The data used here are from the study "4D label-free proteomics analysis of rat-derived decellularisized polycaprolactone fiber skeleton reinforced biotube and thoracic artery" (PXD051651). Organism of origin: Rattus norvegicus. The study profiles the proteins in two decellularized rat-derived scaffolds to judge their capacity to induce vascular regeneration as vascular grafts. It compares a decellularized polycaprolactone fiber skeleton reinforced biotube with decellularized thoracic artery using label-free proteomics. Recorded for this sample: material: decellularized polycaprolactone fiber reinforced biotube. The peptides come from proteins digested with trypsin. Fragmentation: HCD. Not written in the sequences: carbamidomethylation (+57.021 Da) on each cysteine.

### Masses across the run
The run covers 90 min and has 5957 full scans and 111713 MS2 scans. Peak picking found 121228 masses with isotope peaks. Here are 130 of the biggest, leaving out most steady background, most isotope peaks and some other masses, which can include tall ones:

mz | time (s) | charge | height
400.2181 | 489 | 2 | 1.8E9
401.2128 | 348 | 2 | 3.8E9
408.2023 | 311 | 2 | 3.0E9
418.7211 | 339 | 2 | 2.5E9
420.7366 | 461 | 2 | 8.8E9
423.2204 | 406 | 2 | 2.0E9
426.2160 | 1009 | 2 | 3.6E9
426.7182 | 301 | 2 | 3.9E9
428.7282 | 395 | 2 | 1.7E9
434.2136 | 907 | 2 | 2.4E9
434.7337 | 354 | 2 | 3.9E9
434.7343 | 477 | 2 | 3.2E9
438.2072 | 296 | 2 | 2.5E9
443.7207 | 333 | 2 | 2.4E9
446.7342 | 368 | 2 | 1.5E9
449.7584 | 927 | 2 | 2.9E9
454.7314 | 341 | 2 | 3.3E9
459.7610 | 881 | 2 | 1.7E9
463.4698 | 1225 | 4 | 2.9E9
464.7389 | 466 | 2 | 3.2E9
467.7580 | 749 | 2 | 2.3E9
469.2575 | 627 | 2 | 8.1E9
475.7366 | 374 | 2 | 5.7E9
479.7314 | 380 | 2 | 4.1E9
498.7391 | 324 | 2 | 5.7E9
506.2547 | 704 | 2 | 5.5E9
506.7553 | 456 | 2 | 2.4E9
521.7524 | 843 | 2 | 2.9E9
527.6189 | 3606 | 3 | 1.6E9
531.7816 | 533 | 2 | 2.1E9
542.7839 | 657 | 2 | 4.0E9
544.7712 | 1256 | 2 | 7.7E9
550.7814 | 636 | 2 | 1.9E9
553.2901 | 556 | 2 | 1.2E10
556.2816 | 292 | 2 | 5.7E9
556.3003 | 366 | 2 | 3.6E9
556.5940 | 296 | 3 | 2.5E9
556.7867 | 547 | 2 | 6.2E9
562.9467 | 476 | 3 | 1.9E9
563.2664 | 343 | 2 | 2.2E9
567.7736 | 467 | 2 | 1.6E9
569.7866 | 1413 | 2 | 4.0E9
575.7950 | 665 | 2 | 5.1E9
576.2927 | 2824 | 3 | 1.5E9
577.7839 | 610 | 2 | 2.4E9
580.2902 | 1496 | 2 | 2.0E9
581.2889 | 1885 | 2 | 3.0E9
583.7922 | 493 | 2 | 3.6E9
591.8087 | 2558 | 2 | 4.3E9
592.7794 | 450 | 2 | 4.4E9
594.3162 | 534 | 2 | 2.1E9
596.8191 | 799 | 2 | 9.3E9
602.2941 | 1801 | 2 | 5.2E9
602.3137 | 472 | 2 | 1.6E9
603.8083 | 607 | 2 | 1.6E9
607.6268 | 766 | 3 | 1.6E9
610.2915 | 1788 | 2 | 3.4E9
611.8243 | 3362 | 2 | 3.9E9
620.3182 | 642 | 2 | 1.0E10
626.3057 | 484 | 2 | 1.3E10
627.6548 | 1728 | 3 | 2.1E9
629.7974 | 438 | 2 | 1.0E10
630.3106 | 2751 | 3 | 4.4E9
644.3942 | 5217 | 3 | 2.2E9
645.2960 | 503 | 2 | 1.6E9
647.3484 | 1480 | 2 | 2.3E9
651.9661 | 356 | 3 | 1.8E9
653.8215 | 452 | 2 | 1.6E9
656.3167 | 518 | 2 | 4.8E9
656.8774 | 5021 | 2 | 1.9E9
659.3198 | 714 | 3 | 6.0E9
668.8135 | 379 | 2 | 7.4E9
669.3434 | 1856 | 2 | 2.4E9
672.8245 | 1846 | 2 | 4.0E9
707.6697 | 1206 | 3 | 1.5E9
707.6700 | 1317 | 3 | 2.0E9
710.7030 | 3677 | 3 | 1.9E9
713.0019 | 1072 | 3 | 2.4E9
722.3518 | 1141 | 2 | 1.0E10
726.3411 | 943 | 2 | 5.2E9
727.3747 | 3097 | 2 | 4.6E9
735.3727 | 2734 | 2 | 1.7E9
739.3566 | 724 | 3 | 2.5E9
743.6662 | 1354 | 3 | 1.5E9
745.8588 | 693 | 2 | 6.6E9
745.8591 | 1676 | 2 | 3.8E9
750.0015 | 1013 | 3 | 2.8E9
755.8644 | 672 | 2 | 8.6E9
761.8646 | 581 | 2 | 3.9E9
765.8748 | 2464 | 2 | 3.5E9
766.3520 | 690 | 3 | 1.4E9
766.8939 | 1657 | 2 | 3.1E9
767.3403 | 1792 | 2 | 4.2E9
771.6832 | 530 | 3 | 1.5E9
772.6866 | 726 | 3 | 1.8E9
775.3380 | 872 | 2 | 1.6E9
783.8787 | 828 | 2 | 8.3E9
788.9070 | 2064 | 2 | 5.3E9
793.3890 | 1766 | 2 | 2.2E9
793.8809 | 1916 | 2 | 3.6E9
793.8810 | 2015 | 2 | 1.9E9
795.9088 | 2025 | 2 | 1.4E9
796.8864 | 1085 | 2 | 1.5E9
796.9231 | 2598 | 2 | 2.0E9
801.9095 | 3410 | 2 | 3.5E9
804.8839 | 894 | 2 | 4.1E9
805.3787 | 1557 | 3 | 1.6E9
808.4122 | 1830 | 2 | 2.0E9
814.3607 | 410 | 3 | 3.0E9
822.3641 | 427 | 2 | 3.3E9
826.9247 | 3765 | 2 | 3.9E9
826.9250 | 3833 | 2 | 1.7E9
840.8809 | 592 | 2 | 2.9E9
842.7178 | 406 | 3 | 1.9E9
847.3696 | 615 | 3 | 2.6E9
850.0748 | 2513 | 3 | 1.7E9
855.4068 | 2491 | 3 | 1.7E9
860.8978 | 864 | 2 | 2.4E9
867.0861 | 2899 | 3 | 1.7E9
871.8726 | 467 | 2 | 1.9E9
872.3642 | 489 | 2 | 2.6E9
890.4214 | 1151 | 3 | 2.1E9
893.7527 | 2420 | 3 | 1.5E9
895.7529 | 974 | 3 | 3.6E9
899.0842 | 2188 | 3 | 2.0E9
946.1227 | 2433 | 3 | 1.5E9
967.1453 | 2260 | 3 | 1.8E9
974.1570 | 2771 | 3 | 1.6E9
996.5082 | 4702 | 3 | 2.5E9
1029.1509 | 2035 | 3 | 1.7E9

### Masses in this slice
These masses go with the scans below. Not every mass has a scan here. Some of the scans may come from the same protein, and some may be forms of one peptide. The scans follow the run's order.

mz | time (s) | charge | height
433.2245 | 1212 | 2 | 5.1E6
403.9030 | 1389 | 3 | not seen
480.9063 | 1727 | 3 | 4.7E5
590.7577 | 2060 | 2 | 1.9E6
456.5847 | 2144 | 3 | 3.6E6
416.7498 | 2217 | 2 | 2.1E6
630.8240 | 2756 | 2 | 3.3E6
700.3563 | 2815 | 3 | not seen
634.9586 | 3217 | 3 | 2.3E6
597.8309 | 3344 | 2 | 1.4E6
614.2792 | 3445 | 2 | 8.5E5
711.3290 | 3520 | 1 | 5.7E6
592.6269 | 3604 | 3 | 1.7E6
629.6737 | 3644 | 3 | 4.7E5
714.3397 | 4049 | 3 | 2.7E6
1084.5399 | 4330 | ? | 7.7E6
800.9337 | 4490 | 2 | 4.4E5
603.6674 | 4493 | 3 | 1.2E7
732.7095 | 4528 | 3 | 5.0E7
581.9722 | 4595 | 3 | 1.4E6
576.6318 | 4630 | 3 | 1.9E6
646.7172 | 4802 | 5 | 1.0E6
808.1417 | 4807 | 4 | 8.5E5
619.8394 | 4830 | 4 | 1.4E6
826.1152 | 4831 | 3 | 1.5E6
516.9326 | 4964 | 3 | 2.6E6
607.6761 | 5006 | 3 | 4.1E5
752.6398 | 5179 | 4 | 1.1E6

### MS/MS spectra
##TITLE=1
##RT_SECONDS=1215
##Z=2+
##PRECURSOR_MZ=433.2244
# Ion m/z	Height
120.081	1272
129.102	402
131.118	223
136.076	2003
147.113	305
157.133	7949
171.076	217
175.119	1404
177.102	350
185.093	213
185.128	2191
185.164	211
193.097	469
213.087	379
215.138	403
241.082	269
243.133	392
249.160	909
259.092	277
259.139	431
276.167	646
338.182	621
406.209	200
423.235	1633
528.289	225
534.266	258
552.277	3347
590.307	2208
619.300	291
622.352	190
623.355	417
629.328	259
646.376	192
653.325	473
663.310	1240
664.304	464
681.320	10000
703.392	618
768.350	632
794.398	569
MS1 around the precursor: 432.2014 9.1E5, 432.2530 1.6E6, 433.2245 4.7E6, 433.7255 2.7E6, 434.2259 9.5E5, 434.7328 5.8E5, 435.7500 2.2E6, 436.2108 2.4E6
Ranked matches:
#1 ALEEFTR | near certain
Protein: Dehydrogenase/reductase SDR family member 7B (Dhrs7b, Q5RJY4)
Peaks accounted for: 175.119 y(1), 276.167 y(2), 423.235 y(3), 552.277 y(4), 681.320 y(5), 794.398 y(6), 185.128 b(2), 259.139 y(2)-NH3, 406.209 y(3)-NH3, 534.266 y(4)-H2O, 663.310 y(5)-H2O, 157.133 a(2), 215.138 internal-LE-CO, 241.082 internal-EE-H2O, 243.133 internal-LE, 259.092 internal-EE, 120.081 imm(F)

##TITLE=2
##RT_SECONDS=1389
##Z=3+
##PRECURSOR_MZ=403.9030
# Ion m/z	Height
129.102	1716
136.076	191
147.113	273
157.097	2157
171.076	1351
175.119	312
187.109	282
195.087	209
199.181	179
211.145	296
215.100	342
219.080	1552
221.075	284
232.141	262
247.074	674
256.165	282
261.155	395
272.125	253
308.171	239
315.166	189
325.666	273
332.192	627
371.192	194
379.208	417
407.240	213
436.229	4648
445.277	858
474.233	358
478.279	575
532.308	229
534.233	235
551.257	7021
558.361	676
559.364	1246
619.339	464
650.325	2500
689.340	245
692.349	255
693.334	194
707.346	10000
Ranked matches:
#1 GHIVAISSIQGK | very likely
Protein: Dehydrogenase/reductase SDR family member 7B (Dhrs7b, Q5RJY4)
Peaks accounted for: 147.113 y(1), 332.192 y(3), 445.277 y(4), 532.308 y(5), 619.339 y(6), 195.087 b(2), 308.171 b(3), 407.240 b(4), 478.279 b(5), 129.102 y(1)-H2O, 187.109 y(2)-NH3, 315.166 y(3)-NH3

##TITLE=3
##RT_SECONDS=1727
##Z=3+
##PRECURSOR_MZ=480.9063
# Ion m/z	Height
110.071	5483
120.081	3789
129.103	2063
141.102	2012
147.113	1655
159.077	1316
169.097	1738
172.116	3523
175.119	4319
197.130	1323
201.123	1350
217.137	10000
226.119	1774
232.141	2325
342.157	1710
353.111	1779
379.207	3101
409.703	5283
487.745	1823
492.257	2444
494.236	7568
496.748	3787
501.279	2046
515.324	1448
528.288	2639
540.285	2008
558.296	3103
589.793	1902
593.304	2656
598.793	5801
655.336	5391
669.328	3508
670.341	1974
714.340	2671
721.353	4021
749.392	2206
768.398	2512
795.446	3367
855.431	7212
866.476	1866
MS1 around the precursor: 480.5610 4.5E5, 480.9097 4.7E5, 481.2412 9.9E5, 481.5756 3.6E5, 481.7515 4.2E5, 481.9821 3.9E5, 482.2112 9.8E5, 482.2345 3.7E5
Ranked matches:
#1 MLGFHSVEEVHR | near certain
Protein: Scavenger receptor class A member 5 (Scara5, D4A213)
Peaks accounted for: 175.119 y(1), 540.285 y(4), 669.328 y(5), 768.398 y(6), 855.431 y(7), 496.748 y(8)++, 598.793 y(10)++, 655.336 y(11)++, 487.745 y(8)-H2O++, 589.793 y(10)-H2O++, 217.137 a(2), 342.157 internal-GFH, 110.071 imm(H), 120.081 imm(F)

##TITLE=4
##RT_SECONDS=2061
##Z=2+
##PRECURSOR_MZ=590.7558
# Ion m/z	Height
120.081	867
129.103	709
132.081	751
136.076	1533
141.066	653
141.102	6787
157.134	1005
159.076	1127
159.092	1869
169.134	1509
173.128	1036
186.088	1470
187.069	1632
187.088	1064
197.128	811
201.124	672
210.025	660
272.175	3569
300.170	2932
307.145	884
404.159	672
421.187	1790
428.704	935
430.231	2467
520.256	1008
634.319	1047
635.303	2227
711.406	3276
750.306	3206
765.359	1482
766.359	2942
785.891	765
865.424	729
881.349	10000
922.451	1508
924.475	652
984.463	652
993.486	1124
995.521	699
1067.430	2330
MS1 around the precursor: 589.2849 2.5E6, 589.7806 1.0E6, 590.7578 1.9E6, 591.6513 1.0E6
Ranked matches:
#1 IWMDDVNCK | very likely
Protein: Scavenger receptor class A member 5 (Scara5, D4A213)
Peaks accounted for: 307.145 y(2), 421.187 y(3), 520.256 y(4), 750.306 y(6), 881.349 y(7), 1067.430 y(8), 300.170 b(2), 129.103 y(1)-H2O, 404.159 y(3)-NH3, 272.175 a(2), 159.092 imm(W)

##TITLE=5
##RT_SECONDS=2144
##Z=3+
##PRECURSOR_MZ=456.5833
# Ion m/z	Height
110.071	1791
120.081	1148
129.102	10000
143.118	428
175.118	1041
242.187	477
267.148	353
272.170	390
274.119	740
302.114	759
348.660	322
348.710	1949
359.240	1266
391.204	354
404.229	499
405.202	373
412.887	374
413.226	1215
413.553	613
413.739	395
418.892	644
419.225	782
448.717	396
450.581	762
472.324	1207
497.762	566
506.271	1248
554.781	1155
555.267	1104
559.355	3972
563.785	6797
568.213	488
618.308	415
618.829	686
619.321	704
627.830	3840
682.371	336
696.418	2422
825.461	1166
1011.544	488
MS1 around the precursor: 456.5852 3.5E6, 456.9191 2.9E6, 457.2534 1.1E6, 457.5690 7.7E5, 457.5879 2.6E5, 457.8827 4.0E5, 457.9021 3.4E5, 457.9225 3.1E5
Ranked matches:
#1 LKDWEHSIALR | very likely
Protein: Scavenger receptor class A member 5 (Scara5, D4A213)
Peaks accounted for: 175.118 y(1), 359.240 y(3), 472.324 y(4), 559.355 y(5), 696.418 y(6), 348.710 y(6)++, 825.461 y(7), 413.226 y(7)++, 1011.544 y(8), 506.271 y(8)++, 563.785 y(9)++, 627.830 y(10)++, 418.892 y(10)+++, 242.187 b(2), 405.202 b(6)++, 448.717 b(7)++, 404.229 y(7)-H2O++, 497.762 y(8)-NH3++, 554.781 y(9)-H2O++, 555.267 y(9)-NH3++, 618.829 y(10)-H2O++, 619.321 y(10)-NH3++, 450.581 prec-H2O+++, 274.119 internal-DW-CO, 302.114 internal-DW, 568.213 internal-DWEH, 110.071 imm(H), 419.225 y(10)+++ isotope

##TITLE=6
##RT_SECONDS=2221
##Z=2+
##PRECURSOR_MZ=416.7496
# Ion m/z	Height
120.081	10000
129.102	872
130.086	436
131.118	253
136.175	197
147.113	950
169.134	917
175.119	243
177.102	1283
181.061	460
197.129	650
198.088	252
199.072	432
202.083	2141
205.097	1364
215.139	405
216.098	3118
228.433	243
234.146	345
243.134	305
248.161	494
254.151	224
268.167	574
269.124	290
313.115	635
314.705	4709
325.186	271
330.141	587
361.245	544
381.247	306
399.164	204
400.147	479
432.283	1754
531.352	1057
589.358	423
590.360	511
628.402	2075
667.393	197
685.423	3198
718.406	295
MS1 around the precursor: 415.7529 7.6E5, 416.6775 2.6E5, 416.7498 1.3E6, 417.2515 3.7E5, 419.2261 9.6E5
Ranked matches:
#1 FGPVALTK | near certain
Protein: Dehydrogenase/reductase SDR family member 7B (Dhrs7b, Q5RJY4)
Peaks accounted for: 147.113 y(1), 248.161 y(2), 361.245 y(3), 432.283 y(4), 531.352 y(5), 628.402 y(6), 314.705 y(6)++, 685.423 y(7), 205.097 b(2), 129.102 y(1)-H2O, 130.086 y(1)-NH3, 177.102 a(2), 169.134 internal-PV-CO, 197.129 internal-PV, 215.139 internal-LT, 254.151 internal-GPV, 268.167 internal-PVA, 325.186 internal-GPVA, 381.247 internal-PVAL, 120.081 imm(F)

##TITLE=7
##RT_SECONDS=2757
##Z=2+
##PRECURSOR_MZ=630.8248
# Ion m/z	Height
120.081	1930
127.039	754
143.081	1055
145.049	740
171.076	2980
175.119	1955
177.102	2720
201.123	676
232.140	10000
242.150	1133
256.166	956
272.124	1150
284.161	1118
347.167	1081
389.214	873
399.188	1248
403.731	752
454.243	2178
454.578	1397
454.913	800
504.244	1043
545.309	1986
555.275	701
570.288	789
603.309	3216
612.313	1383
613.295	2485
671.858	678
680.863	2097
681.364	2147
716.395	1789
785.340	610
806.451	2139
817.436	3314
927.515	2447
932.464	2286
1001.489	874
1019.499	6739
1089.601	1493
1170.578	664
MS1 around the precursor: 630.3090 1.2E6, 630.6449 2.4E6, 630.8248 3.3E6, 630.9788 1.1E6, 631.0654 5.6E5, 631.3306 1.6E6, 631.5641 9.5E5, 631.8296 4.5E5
Ranked matches:
#1 GAISDTIVDVDR | near certain
Protein: Dehydrogenase/reductase SDR family member 7B (Dhrs7b, Q5RJY4)
Peaks accounted for: 175.119 y(1), 389.214 y(3), 504.244 y(4), 603.309 y(5), 716.395 y(6), 817.436 y(7), 932.464 y(8), 1019.499 y(9), 242.150 b(3), 1001.489 y(9)-H2O

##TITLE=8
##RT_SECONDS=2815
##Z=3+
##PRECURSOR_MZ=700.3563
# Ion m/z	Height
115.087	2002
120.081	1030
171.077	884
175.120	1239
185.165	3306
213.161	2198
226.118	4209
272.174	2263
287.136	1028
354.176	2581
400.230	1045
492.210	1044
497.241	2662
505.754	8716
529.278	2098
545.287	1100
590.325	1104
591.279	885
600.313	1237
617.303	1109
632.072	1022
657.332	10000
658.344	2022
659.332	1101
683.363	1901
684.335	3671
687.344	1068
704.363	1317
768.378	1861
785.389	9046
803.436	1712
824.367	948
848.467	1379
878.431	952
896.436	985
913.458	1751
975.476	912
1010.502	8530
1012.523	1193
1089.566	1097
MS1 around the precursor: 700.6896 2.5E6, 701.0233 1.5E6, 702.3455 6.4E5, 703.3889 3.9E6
Ranked matches:
#1 LVTFENVTGQPQQGAEQPR | near certain
Protein: Protein transport protein Sec31A (Sec31a, Q9Z2Q1)
Peaks accounted for: 175.120 y(1), 272.174 y(2), 400.230 y(3), 529.278 y(4), 600.313 y(5), 657.332 y(6), 785.389 y(7), 913.458 y(8), 1010.502 y(9), 505.754 y(9)++, 213.161 b(2), 590.325 b(5), 704.363 b(6), 803.436 b(7), 1089.566 b(10), 768.378 y(7)-NH3, 896.436 y(8)-NH3, 497.241 y(9)-NH3++, 687.344 b(6)-NH3, 185.165 a(2), 226.118 internal-QP, 287.136 internal-TGQ, 354.176 internal-QPQ, 492.210 internal-TFEN, 120.081 imm(F)

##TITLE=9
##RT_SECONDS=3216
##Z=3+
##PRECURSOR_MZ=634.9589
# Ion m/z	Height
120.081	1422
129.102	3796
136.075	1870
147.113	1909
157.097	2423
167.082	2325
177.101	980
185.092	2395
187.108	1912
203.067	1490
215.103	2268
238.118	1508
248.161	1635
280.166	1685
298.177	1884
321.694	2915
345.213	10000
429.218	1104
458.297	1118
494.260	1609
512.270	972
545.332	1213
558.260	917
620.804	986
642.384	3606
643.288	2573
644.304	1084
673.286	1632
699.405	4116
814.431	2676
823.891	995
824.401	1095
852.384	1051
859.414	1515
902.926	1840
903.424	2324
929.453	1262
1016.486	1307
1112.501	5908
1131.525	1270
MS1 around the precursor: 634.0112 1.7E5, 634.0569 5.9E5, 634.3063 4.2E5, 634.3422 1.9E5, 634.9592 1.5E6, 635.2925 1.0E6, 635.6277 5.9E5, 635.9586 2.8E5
Ranked matches:
#1 VDPSLMEDSDDGPSLPTK | near certain
Protein: Protein RER1 (Rer1, Q498C8)
Peaks accounted for: 147.113 y(1), 248.161 y(2), 345.213 y(3), 458.297 y(4), 545.332 y(5), 642.384 y(6), 321.694 y(6)++, 699.405 y(7), 814.431 y(8), 929.453 y(9), 1016.486 y(10), 1131.525 y(11), 215.103 b(2), 512.270 b(5), 129.102 y(1)-H2O, 494.260 b(5)-H2O, 187.108 a(2), 157.097 internal-PS-CO, 167.082 internal-PS-H2O, 185.092 internal-PS, 203.067 internal-DS, 280.166 internal-PSL-H2O, 298.177 internal-PSL, 429.218 internal-PSLM, 558.260 internal-PSLME, 673.286 internal-PSLMED

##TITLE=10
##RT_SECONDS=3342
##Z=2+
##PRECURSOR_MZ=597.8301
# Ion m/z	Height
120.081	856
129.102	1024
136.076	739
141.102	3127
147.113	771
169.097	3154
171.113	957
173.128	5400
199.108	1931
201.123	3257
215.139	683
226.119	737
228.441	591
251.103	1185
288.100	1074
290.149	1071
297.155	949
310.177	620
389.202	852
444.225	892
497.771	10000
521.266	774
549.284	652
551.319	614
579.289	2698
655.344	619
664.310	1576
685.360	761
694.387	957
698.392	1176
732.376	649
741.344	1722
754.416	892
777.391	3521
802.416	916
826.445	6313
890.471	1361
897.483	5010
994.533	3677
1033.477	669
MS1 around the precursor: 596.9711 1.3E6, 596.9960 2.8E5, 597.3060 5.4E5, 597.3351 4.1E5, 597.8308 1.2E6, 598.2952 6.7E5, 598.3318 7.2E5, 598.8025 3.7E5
Ranked matches:
#1 SIPAGAFIQYK | near certain
Protein: Slit homolog 3 protein (Slit3, O88280)
Peaks accounted for: 147.113 y(1), 310.177 y(2), 551.319 y(4), 698.392 y(5), 826.445 y(7), 897.483 y(8), 994.533 y(9), 497.771 y(9)++, 201.123 b(2), 129.102 y(1)-H2O, 173.128 a(2), 141.102 internal-PA-CO, 169.097 internal-PA, 226.119 internal-PAG, 297.155 internal-PAGA, 444.225 internal-PAGAF, 120.081 imm(F), 136.076 imm(Y)

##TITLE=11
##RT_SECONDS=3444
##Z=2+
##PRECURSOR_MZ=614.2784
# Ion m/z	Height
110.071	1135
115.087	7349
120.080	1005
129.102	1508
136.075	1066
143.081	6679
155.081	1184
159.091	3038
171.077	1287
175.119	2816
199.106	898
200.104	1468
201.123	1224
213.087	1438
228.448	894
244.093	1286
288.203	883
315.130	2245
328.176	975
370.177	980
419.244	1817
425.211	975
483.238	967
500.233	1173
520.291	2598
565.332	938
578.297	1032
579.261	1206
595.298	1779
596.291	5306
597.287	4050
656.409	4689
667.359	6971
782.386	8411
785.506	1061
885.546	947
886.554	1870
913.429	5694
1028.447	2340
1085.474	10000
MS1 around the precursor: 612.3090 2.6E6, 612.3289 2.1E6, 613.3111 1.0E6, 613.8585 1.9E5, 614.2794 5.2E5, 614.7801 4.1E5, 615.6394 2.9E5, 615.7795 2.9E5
Ranked matches:
#1 AAGDMDFTMIR | near certain
Protein: Scavenger receptor class A member 5 (Scara5, D4A213)
Peaks accounted for: 175.119 y(1), 288.203 y(2), 419.244 y(3), 520.291 y(4), 667.359 y(5), 782.386 y(6), 913.429 y(7), 1028.447 y(8), 1085.474 y(9), 143.081 b(2), 200.104 b(3), 315.130 b(4), 115.087 a(2), 244.093 internal-AGD, 120.080 imm(F)

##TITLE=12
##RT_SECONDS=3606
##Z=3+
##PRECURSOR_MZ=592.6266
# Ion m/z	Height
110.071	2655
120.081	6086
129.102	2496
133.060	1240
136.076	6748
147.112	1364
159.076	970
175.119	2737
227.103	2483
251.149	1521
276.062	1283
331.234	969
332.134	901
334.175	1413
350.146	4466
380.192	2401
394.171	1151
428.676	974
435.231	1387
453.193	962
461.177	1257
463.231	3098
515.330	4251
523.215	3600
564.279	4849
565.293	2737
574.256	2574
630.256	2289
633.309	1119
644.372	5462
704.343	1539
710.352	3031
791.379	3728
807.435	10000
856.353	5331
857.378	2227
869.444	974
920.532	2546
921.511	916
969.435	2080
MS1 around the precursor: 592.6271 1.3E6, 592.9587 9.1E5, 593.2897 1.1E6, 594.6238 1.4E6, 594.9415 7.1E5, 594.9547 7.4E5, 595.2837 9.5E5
Ranked matches:
#1 DCKPEPEIYENLIR | near certain
Protein: 2'-5'-oligoadenylate synthase-like protein 2 (Oasl2, Q5MYT9)
Peaks accounted for: 175.119 y(1), 515.330 y(4), 644.372 y(5), 807.435 y(6), 920.532 y(7), 276.062 b(2), 630.256 b(5), 856.353 b(7), 428.676 b(7)++, 969.435 b(8), 565.293 y(9)-NH3++, 227.103 internal-PE, 136.076 imm(Y)

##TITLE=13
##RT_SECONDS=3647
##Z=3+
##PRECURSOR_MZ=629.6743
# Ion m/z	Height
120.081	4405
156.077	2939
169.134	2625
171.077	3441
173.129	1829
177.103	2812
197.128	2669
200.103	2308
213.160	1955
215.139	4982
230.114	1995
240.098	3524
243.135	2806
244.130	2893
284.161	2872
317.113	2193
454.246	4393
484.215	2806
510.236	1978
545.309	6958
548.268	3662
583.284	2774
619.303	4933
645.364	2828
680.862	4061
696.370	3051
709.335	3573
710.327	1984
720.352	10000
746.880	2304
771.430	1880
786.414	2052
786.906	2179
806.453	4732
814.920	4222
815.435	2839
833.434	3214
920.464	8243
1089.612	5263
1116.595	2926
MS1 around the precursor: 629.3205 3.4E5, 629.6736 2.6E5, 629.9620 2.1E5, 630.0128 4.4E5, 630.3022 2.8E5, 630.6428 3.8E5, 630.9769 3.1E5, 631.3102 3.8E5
Ranked matches:
#1 EIVLTQSPVSITASQGEK | very likely
Protein: Ig-like domain-containing protein (ENSRNOG00000069088, M0R5W6)
Peaks accounted for: 548.268 y(5), 619.303 y(6), 720.352 y(7), 833.434 y(8), 920.464 y(9), 1116.595 y(11), 243.135 b(2), 771.430 b(7), 815.435 y(8)-H2O, 215.139 a(2), 284.161 internal-SPV

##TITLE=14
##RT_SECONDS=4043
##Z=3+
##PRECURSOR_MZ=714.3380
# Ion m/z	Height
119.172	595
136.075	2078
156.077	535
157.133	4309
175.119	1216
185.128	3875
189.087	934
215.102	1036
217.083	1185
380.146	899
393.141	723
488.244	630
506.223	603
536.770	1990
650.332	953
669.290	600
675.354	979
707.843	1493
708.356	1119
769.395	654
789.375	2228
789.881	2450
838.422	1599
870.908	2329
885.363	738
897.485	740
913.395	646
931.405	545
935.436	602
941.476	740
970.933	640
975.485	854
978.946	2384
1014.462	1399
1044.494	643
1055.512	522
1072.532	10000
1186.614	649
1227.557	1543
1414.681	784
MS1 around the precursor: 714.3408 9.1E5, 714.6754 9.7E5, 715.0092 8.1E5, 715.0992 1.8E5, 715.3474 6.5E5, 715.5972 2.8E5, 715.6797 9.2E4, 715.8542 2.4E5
Ranked matches:
#1 IASEYYDNLPHYNSWIR | near certain
Protein: Sphingolipid delta(4)-desaturase DES1 (Degs1, Q5XIF5)
Peaks accounted for: 175.119 y(1), 675.354 y(5), 838.422 y(6), 975.485 y(7), 488.244 y(7)++, 1072.532 y(8), 536.770 y(8)++, 650.332 y(10)++, 1414.681 y(11), 707.843 y(11)++, 789.375 y(12)++, 870.908 y(13)++, 935.436 y(14)++, 978.946 y(15)++, 1014.462 y(16)++, 185.128 b(2), 1055.512 y(8)-NH3, 157.133 a(2), 189.087 internal-SE-CO, 217.083 internal-SE, 380.146 internal-SEY, 393.141 internal-YDN, 506.223 internal-YDNL, 136.075 imm(Y), 789.881 y(12)++ isotope

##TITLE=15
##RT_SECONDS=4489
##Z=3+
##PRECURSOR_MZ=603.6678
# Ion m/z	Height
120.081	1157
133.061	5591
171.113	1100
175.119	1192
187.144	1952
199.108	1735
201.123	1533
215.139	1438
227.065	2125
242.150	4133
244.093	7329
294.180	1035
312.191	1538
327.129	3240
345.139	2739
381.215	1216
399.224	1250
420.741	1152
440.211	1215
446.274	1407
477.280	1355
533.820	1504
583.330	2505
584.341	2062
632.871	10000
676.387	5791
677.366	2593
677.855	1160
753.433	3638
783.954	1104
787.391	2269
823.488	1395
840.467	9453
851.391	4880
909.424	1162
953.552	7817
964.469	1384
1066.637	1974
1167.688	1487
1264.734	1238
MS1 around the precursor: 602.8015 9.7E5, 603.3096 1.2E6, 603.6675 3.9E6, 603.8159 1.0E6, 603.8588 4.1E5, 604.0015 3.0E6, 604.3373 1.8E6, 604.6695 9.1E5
Ranked matches:
#1 DQTLSPTIISGLHSIAR | near certain
Protein: Protein transport protein Sec31A (Sec31a, Q9Z2Q1)
Peaks accounted for: 175.119 y(1), 446.274 y(4), 583.330 y(5), 753.433 y(7), 840.467 y(8), 420.741 y(8)++, 953.552 y(9), 477.280 y(9)++, 1066.637 y(10), 533.820 y(10)++, 1167.688 y(11), 584.341 y(11)++, 1264.734 y(12), 632.871 y(12)++, 676.387 y(13)++, 244.093 b(2), 345.139 b(3), 227.065 b(2)-NH3, 327.129 b(3)-H2O, 440.211 b(4)-H2O, 171.113 internal-GL, 187.144 internal-TL-CO, 199.108 internal-PT, 201.123 internal-LS, 215.139 internal-TL, 294.180 internal-PTI-H2O, 312.191 internal-PTI, 399.224 internal-TLSP

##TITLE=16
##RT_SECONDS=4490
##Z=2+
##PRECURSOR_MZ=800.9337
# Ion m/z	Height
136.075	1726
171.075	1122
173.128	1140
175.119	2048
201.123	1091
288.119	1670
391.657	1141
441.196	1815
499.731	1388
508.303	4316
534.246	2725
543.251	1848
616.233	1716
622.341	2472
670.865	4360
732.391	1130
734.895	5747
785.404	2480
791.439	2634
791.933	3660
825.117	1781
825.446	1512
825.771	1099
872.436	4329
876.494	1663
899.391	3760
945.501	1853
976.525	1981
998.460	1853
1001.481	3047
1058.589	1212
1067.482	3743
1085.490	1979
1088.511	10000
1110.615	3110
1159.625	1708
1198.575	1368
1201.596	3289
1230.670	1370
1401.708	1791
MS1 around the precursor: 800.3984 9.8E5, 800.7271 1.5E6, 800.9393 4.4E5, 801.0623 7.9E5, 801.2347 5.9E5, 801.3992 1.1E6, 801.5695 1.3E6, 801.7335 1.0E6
Ranked matches:
#1 QELATLNVVTEDLR | very likely
Protein: Scavenger receptor class A member 5 (Scara5, D4A213)
Peaks accounted for: 175.119 y(1), 732.391 y(6), 945.501 y(8), 1058.589 y(9), 1159.625 y(10), 1230.670 y(11), 791.933 prec-H2O++
Probable co-eluting peptide: TPEQCPSVVSLLSESYNPHVR (3+), giving 508.303 y(4), 622.341 y(5), 785.404 y(6), 872.436 y(7), 899.391 b(8), 998.460 b(9), 1001.481 y(8), 1085.490 b(10), 1088.511 y(9), 1198.575 b(11), 1201.596 y(10), 1401.708 y(12)

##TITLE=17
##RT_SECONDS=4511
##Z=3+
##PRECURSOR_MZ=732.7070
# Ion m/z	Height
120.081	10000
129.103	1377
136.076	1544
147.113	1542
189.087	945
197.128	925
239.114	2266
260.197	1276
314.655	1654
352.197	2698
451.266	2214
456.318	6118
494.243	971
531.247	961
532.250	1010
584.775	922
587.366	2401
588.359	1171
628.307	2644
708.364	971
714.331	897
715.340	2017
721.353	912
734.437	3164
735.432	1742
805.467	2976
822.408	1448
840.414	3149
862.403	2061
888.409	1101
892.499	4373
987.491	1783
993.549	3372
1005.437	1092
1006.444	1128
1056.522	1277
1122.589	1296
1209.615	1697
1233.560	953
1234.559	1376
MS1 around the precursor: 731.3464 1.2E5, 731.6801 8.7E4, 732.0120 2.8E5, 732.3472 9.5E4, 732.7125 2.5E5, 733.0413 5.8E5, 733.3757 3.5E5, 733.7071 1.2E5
Ranked matches:
#1 THIVSTSNFSETSAFMPVLK | near certain
Protein: Protein transport protein Sec31A (Sec31a, Q9Z2Q1)
Peaks accounted for: 147.113 y(1), 260.197 y(2), 456.318 y(4), 587.366 y(5), 734.437 y(6), 805.467 y(7), 892.499 y(8), 993.549 y(9), 1122.589 y(10), 1209.615 y(11), 239.114 b(2), 352.197 b(3), 451.266 b(4), 840.414 b(8), 987.491 b(9), 494.243 b(9)++, 129.103 y(1)-H2O, 708.364 b(7)-H2O, 822.408 b(8)-H2O, 1056.522 b(10)-H2O, 189.087 internal-ST, 197.128 internal-PV, 120.081 imm(F)

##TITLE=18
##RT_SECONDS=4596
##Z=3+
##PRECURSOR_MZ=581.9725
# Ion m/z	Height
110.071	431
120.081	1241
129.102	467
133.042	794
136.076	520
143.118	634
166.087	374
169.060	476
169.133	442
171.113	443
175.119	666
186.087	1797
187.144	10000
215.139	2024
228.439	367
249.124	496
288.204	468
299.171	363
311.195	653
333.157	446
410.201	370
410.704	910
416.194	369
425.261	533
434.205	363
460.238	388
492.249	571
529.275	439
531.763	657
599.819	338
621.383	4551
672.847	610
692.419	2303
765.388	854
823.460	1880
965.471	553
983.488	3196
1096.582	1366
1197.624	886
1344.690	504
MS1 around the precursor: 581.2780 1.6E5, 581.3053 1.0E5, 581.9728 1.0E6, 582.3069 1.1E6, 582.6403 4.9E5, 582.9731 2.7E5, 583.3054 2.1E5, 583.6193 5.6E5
Ranked matches:
#1 TIGQFTLCMAPVHLR | near certain
Protein: Slit homolog 3 protein (Slit3, O88280)
Peaks accounted for: 175.119 y(1), 288.204 y(2), 425.261 y(3), 621.383 y(5), 311.195 y(5)++, 692.419 y(6), 823.460 y(7), 983.488 y(8), 492.249 y(8)++, 1096.582 y(9), 1197.624 y(10), 1344.690 y(11), 672.847 y(11)++, 765.388 y(13)++, 215.139 b(2), 529.275 b(5)-H2O, 187.144 a(2), 143.118 internal-IG-CO, 171.113 internal-IG, 186.087 internal-GQ, 249.124 internal-FT, 299.171 internal-IGQ, 333.157 internal-GQF, 434.205 internal-GQFT, 110.071 imm(H), 120.081 imm(F), 133.042 imm(C(cam))

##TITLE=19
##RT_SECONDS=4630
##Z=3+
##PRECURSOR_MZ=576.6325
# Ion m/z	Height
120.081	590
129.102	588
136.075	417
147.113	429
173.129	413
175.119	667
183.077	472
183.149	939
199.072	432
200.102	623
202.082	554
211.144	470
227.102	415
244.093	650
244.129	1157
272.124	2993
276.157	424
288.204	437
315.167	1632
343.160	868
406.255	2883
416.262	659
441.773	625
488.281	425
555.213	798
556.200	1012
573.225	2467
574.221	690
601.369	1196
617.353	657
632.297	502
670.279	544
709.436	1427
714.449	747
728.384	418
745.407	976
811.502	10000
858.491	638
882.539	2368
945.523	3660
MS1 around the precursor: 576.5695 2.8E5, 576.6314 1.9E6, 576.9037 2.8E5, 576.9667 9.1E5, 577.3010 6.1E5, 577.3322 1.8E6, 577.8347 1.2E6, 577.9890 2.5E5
Ranked matches:
#1 AQDGSNPLSLQDLIEK | near certain
Protein: Protein transport protein Sec31A (Sec31a, Q9Z2Q1)
Peaks accounted for: 147.113 y(1), 276.157 y(2), 617.353 y(5), 745.407 y(6), 858.491 y(7), 945.523 y(8), 200.102 b(2), 573.225 b(6), 670.279 b(7), 129.102 y(1)-H2O, 728.384 y(6)-NH3, 183.077 b(2)-NH3, 555.213 b(6)-H2O, 556.200 b(6)-NH3

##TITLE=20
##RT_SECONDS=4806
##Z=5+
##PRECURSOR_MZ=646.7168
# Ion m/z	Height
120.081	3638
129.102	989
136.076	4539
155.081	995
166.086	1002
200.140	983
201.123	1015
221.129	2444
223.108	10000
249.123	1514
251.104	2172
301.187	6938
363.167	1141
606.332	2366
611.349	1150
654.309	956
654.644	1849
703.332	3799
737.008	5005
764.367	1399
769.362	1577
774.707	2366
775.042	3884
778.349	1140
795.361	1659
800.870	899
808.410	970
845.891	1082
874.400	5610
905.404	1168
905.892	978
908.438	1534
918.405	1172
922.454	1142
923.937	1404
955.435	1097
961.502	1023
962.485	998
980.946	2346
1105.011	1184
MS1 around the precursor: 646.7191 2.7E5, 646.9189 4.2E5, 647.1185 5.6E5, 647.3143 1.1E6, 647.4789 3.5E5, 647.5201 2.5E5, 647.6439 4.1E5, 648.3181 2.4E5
Ranked matches:
#1 SYYGPLNLLTFNVGYHNEHHDFPNVPGK | very likely
Protein: Sphingolipid delta(4)-desaturase DES1 (Degs1, Q5XIF5)
Peaks accounted for: 301.187 y(3), 611.349 y(6), 764.367 y(13)++, 845.891 y(14)++, 874.400 y(15)++, 923.937 y(16)++, 980.946 y(17)++, 654.309 y(17)+++, 703.332 y(18)+++, 1105.011 y(19)++, 737.008 y(19)+++, 774.707 y(20)+++, 251.104 b(2), 795.361 b(7), 908.438 b(8), 129.102 y(1)-H2O, 778.349 b(7)-NH3, 223.108 a(2), 155.081 internal-GP, 221.129 internal-TF-CO, 249.123 internal-TF, 363.167 internal-TFN, 120.081 imm(F), 136.076 imm(Y), 654.644 y(17)+++ isotope, 775.042 y(20)+++ isotope

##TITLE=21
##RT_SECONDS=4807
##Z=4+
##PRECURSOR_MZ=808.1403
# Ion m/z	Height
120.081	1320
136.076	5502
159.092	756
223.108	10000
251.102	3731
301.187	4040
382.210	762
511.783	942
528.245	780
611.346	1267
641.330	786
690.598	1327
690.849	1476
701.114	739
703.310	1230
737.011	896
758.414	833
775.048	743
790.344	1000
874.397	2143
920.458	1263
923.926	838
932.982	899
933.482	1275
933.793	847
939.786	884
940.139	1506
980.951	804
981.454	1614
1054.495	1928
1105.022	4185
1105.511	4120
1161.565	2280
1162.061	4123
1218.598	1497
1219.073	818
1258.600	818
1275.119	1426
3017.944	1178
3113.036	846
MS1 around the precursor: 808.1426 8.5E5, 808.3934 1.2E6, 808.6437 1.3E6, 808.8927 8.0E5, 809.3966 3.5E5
The same neutral mass as scan 20, in a different charge state and at about the same time. Recurring here: scan 20's b(2), y(3), y(6), y(15)++, y(16)++, y(17)++, y(19)++ and y(19)+++.
Ranked matches:
#1 SYYGPLNLLTFNVGYHNEHHDFPNVPGK | very likely
Protein: Sphingolipid delta(4)-desaturase DES1 (Degs1, Q5XIF5)
Peaks accounted for: 301.187 y(3), 611.346 y(6), 758.414 y(7), 874.397 y(15)++, 923.926 y(16)++, 980.951 y(17)++, 1054.495 y(18)++, 1105.022 y(19)++, 737.011 y(19)+++, 1161.565 y(20)++, 1275.119 y(22)++, 251.102 b(2), 920.458 b(16)++, 1258.600 y(11)-H2O, 223.108 a(2), 382.210 internal-GPLN, 120.081 imm(F), 136.076 imm(Y), 981.454 y(17)++ isotope, 1162.061 y(20)++ isotope

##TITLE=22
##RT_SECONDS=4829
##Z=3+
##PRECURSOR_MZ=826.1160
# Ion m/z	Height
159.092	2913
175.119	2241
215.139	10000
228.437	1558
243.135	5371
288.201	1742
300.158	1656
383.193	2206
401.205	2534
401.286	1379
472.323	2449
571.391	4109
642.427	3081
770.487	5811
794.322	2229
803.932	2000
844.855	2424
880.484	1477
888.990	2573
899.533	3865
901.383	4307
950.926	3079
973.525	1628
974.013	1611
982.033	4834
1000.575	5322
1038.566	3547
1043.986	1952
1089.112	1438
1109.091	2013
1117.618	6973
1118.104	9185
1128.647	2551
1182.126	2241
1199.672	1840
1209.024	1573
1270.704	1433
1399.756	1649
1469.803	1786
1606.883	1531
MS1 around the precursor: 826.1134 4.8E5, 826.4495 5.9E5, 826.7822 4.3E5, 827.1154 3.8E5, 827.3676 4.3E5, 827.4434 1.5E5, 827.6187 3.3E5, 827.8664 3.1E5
Ranked matches:
#1 LEGTLWGLHAQAAQTEQAVALLR | near certain
Protein: Scavenger receptor class A member 5 (Scara5, D4A213)
Peaks accounted for: 175.119 y(1), 288.201 y(2), 401.286 y(3), 472.323 y(4), 571.391 y(5), 642.427 y(6), 770.487 y(7), 899.533 y(8), 1000.575 y(9), 1128.647 y(10), 1199.672 y(11), 1270.704 y(12), 1469.803 y(14), 1606.883 y(15), 803.932 y(15)++, 888.990 y(17)++, 982.033 y(18)++, 1038.566 y(19)++, 1089.112 y(20)++, 1117.618 y(21)++, 1182.126 y(22)++, 243.135 b(2), 300.158 b(3), 401.205 b(4), 880.484 y(17)-NH3++, 973.525 y(18)-NH3++, 1109.091 y(21)-NH3++, 383.193 b(4)-H2O, 215.139 a(2), 159.092 imm(W)

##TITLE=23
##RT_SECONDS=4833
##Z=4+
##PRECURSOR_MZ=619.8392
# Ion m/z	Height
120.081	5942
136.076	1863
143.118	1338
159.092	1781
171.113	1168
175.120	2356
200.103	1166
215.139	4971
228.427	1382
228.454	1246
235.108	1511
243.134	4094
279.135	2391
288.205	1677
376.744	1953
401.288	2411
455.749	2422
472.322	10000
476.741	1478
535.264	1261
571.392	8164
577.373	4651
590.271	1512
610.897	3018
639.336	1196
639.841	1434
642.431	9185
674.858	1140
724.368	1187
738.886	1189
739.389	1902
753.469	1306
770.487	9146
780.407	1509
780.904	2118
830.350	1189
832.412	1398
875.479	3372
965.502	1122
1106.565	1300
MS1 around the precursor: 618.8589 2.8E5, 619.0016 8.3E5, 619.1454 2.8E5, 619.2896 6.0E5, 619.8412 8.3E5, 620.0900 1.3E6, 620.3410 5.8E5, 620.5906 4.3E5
The same neutral mass as scan 22, in a different charge state and at about the same time. Recurring here: that scan's b(2), y(1), y(2), y(3), y(4), y(5), y(6) and y(7).
Ranked matches:
#1 LEGTLWGLHAQAAQTEQAVALLR | near certain
Protein: Scavenger receptor class A member 5 (Scara5, D4A213)
Peaks accounted for: 175.120 y(1), 288.205 y(2), 401.288 y(3), 472.322 y(4), 571.392 y(5), 642.431 y(6), 770.487 y(7), 243.134 b(2), 639.336 b(12)++, 674.858 b(13)++, 738.886 b(14)++, 753.469 y(7)-NH3, 780.407 b(15)-H2O++, 780.904 b(15)-NH3++, 215.139 a(2), 143.118 internal-GL-CO, 171.113 internal-GL, 200.103 internal-AQ, 159.092 imm(W), 639.841 b(12)++ isotope, 739.389 b(14)++ isotope

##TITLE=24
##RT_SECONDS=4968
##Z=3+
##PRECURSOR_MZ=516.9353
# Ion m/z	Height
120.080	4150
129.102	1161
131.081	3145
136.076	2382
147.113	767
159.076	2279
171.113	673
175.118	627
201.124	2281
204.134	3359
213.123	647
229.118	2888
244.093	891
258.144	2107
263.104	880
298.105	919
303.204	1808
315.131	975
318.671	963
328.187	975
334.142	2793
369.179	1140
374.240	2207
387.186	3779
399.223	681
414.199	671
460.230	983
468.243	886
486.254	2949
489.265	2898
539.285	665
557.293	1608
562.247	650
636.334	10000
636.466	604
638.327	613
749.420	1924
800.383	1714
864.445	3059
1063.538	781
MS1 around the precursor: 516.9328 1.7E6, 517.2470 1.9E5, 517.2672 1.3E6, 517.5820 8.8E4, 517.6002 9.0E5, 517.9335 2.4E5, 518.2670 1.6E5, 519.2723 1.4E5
Ranked matches:
#1 SAVEVAQDIFDAVGK | near certain
Protein: Dehydrogenase/reductase SDR family member 7B (Dhrs7b, Q5RJY4)
Peaks accounted for: 147.113 y(1), 204.134 y(2), 303.204 y(3), 374.240 y(4), 489.265 y(5), 636.334 y(6), 318.671 y(6)++, 749.420 y(7), 864.445 y(8), 1063.538 y(10), 159.076 b(2), 258.144 b(3), 387.186 b(4), 486.254 b(5), 557.293 b(6), 800.383 b(8), 129.102 y(1)-H2O, 369.179 b(4)-H2O, 468.243 b(5)-H2O, 539.285 b(6)-H2O, 131.081 a(2), 171.113 internal-AV, 201.124 internal-VE-CO, 229.118 internal-VE, 244.093 internal-QD, 263.104 internal-FD, 315.131 internal-AQD, 328.187 internal-VEV, 334.142 internal-FDA, 399.223 internal-AVEV, 414.199 internal-VAQD, 120.080 imm(F)

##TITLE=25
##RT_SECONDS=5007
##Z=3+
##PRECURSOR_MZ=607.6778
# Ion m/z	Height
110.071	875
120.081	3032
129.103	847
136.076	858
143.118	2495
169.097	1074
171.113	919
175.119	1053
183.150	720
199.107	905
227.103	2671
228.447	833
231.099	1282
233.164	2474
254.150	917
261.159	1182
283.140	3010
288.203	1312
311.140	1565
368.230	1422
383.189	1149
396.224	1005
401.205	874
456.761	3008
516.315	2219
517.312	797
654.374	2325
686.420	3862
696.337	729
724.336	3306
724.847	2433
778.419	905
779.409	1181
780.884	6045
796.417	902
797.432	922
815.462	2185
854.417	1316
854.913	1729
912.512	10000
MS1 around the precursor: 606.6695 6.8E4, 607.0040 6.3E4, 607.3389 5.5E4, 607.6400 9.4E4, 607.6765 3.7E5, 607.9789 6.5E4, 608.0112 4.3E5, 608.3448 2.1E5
Ranked matches:
#1 GLTEIPANLPEGIVEIR | near certain
Protein: Slit homolog 3 protein (Slit3, O88280)
Peaks accounted for: 175.119 y(1), 288.203 y(2), 516.315 y(4), 686.420 y(6), 815.462 y(7), 912.512 y(8), 456.761 y(8)++, 654.374 y(12)++, 171.113 b(2), 401.205 b(4), 796.417 b(8), 254.150 b(3)-H2O, 383.189 b(4)-H2O, 778.419 b(8)-H2O, 143.118 a(2), 169.097 internal-PA, 199.107 internal-PE-CO, 227.103 internal-PE, 231.099 internal-TE, 283.140 internal-PAN, 396.224 internal-IPAN

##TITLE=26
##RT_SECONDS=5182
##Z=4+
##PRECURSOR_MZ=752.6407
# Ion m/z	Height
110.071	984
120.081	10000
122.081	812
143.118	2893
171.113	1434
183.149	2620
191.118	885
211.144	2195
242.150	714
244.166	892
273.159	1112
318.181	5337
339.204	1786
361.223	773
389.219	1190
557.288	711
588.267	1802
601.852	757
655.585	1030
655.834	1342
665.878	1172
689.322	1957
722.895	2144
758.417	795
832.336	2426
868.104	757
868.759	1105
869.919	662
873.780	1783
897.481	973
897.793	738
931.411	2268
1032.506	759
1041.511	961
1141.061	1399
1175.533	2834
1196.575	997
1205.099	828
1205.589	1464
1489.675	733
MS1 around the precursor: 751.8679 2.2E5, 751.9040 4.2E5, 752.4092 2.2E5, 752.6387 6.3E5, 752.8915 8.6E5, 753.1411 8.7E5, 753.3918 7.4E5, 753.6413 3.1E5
Ranked matches:
#1 GLFAPLQSIQTLHLAQNPFVCDCHLK | very likely
Protein: Slit homolog 3 protein (Slit3, O88280)
Peaks accounted for: 557.288 y(4), 832.336 y(6), 931.411 y(7), 1175.533 y(9), 588.267 y(9)++, 869.919 y(14)++, 1141.061 y(19)++, 1205.099 y(20)++, 873.780 y(22)+++, 171.113 b(2), 318.181 b(3), 389.219 b(4), 1032.506 y(17)-NH3++, 1196.575 y(20)-NH3++, 143.118 a(2), 361.223 a(4), 183.149 internal-PL-CO, 211.144 internal-PL, 242.150 internal-LQ, 339.204 internal-PLQ, 110.071 imm(H), 120.081 imm(F)

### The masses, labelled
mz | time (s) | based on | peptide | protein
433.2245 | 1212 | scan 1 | ALEEFTR | Dhrs7b
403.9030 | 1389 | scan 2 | GHIVAISSIQGK | Dhrs7b
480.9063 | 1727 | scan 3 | MLGFHSVEEVHR | Scara5
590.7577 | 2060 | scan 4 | IWMDDVNCK | Scara5
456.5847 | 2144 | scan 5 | LKDWEHSIALR | Scara5
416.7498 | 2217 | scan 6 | FGPVALTK | Dhrs7b
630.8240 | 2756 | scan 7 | GAISDTIVDVDR | Dhrs7b
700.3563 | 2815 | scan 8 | LVTFENVTGQPQQGAEQPR | Sec31a
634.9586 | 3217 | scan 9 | VDPSLMEDSDDGPSLPTK | Rer1
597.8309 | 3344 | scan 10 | SIPAGAFIQYK | Slit3
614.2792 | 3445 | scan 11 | AAGDMDFTMIR | Scara5
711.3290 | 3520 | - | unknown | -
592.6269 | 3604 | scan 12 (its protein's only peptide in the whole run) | DCKPEPEIYENLIR | Oasl2 (rests on one peptide)
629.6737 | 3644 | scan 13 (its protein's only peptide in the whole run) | EIVLTQSPVSITASQGEK | Ig-like domain-containing protein (M0R5W6) (rests on one peptide)
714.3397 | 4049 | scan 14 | IASEYYDNLPHYNSWIR | Degs1
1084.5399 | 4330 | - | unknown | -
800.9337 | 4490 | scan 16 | QELATLNVVTEDLR | Scara5
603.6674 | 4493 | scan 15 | DQTLSPTIISGLHSIAR | Sec31a
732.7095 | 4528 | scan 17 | THIVSTSNFSETSAFMPVLK | Sec31a
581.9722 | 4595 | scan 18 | TIGQFTLCMAPVHLR | Slit3
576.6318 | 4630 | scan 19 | AQDGSNPLSLQDLIEK | Sec31a
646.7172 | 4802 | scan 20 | SYYGPLNLLTFNVGYHNEHHDFPNVPGK | Degs1
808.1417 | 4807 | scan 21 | SYYGPLNLLTFNVGYHNEHHDFPNVPGK | Degs1
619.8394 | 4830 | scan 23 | LEGTLWGLHAQAAQTEQAVALLR | Scara5
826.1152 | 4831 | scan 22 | LEGTLWGLHAQAAQTEQAVALLR | Scara5
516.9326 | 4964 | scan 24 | SAVEVAQDIFDAVGK | Dhrs7b
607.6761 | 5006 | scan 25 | GLTEIPANLPEGIVEIR | Slit3
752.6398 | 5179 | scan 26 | GLFAPLQSIQTLHLAQNPFVCDCHLK | Slit3

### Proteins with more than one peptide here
- Scans 1, 2, 6, 7 and 24: 5 peptides of Dehydrogenase/reductase SDR family member 7B (Dhrs7b, Q5RJY4). These scans cover residues 88-94, 149-160, 168-175, 187-198 and 268-282 of its 325 residues.
- Scans 3, 4, 5, 11, 16, 22 and 23: 6 peptides of Scavenger receptor class A member 5 (Scara5, D4A213). These scans cover residues 150-172, 276-300, 382-392, 431-442 and 453-461 of its 493 residues.
- Scans 8, 15, 17 and 19: 4 peptides of Protein transport protein Sec31A (Sec31a, Q9Z2Q1). These scans cover residues 404-422, 708-723, 1188-1204 and 1219-1238 of its 1249 residues.
- Scans 10, 18, 25 and 26: 4 peptides of Slit homolog 3 protein (Slit3, O88280). These scans cover residues 235-249, 297-313, 321-331 and 421-446 of its 1523 residues.
- Scans 14, 20 and 21: 2 peptides of Sphingolipid delta(4)-desaturase DES1 (Degs1, Q5XIF5). These scans cover residues 244-271 and 279-295 of its 323 residues.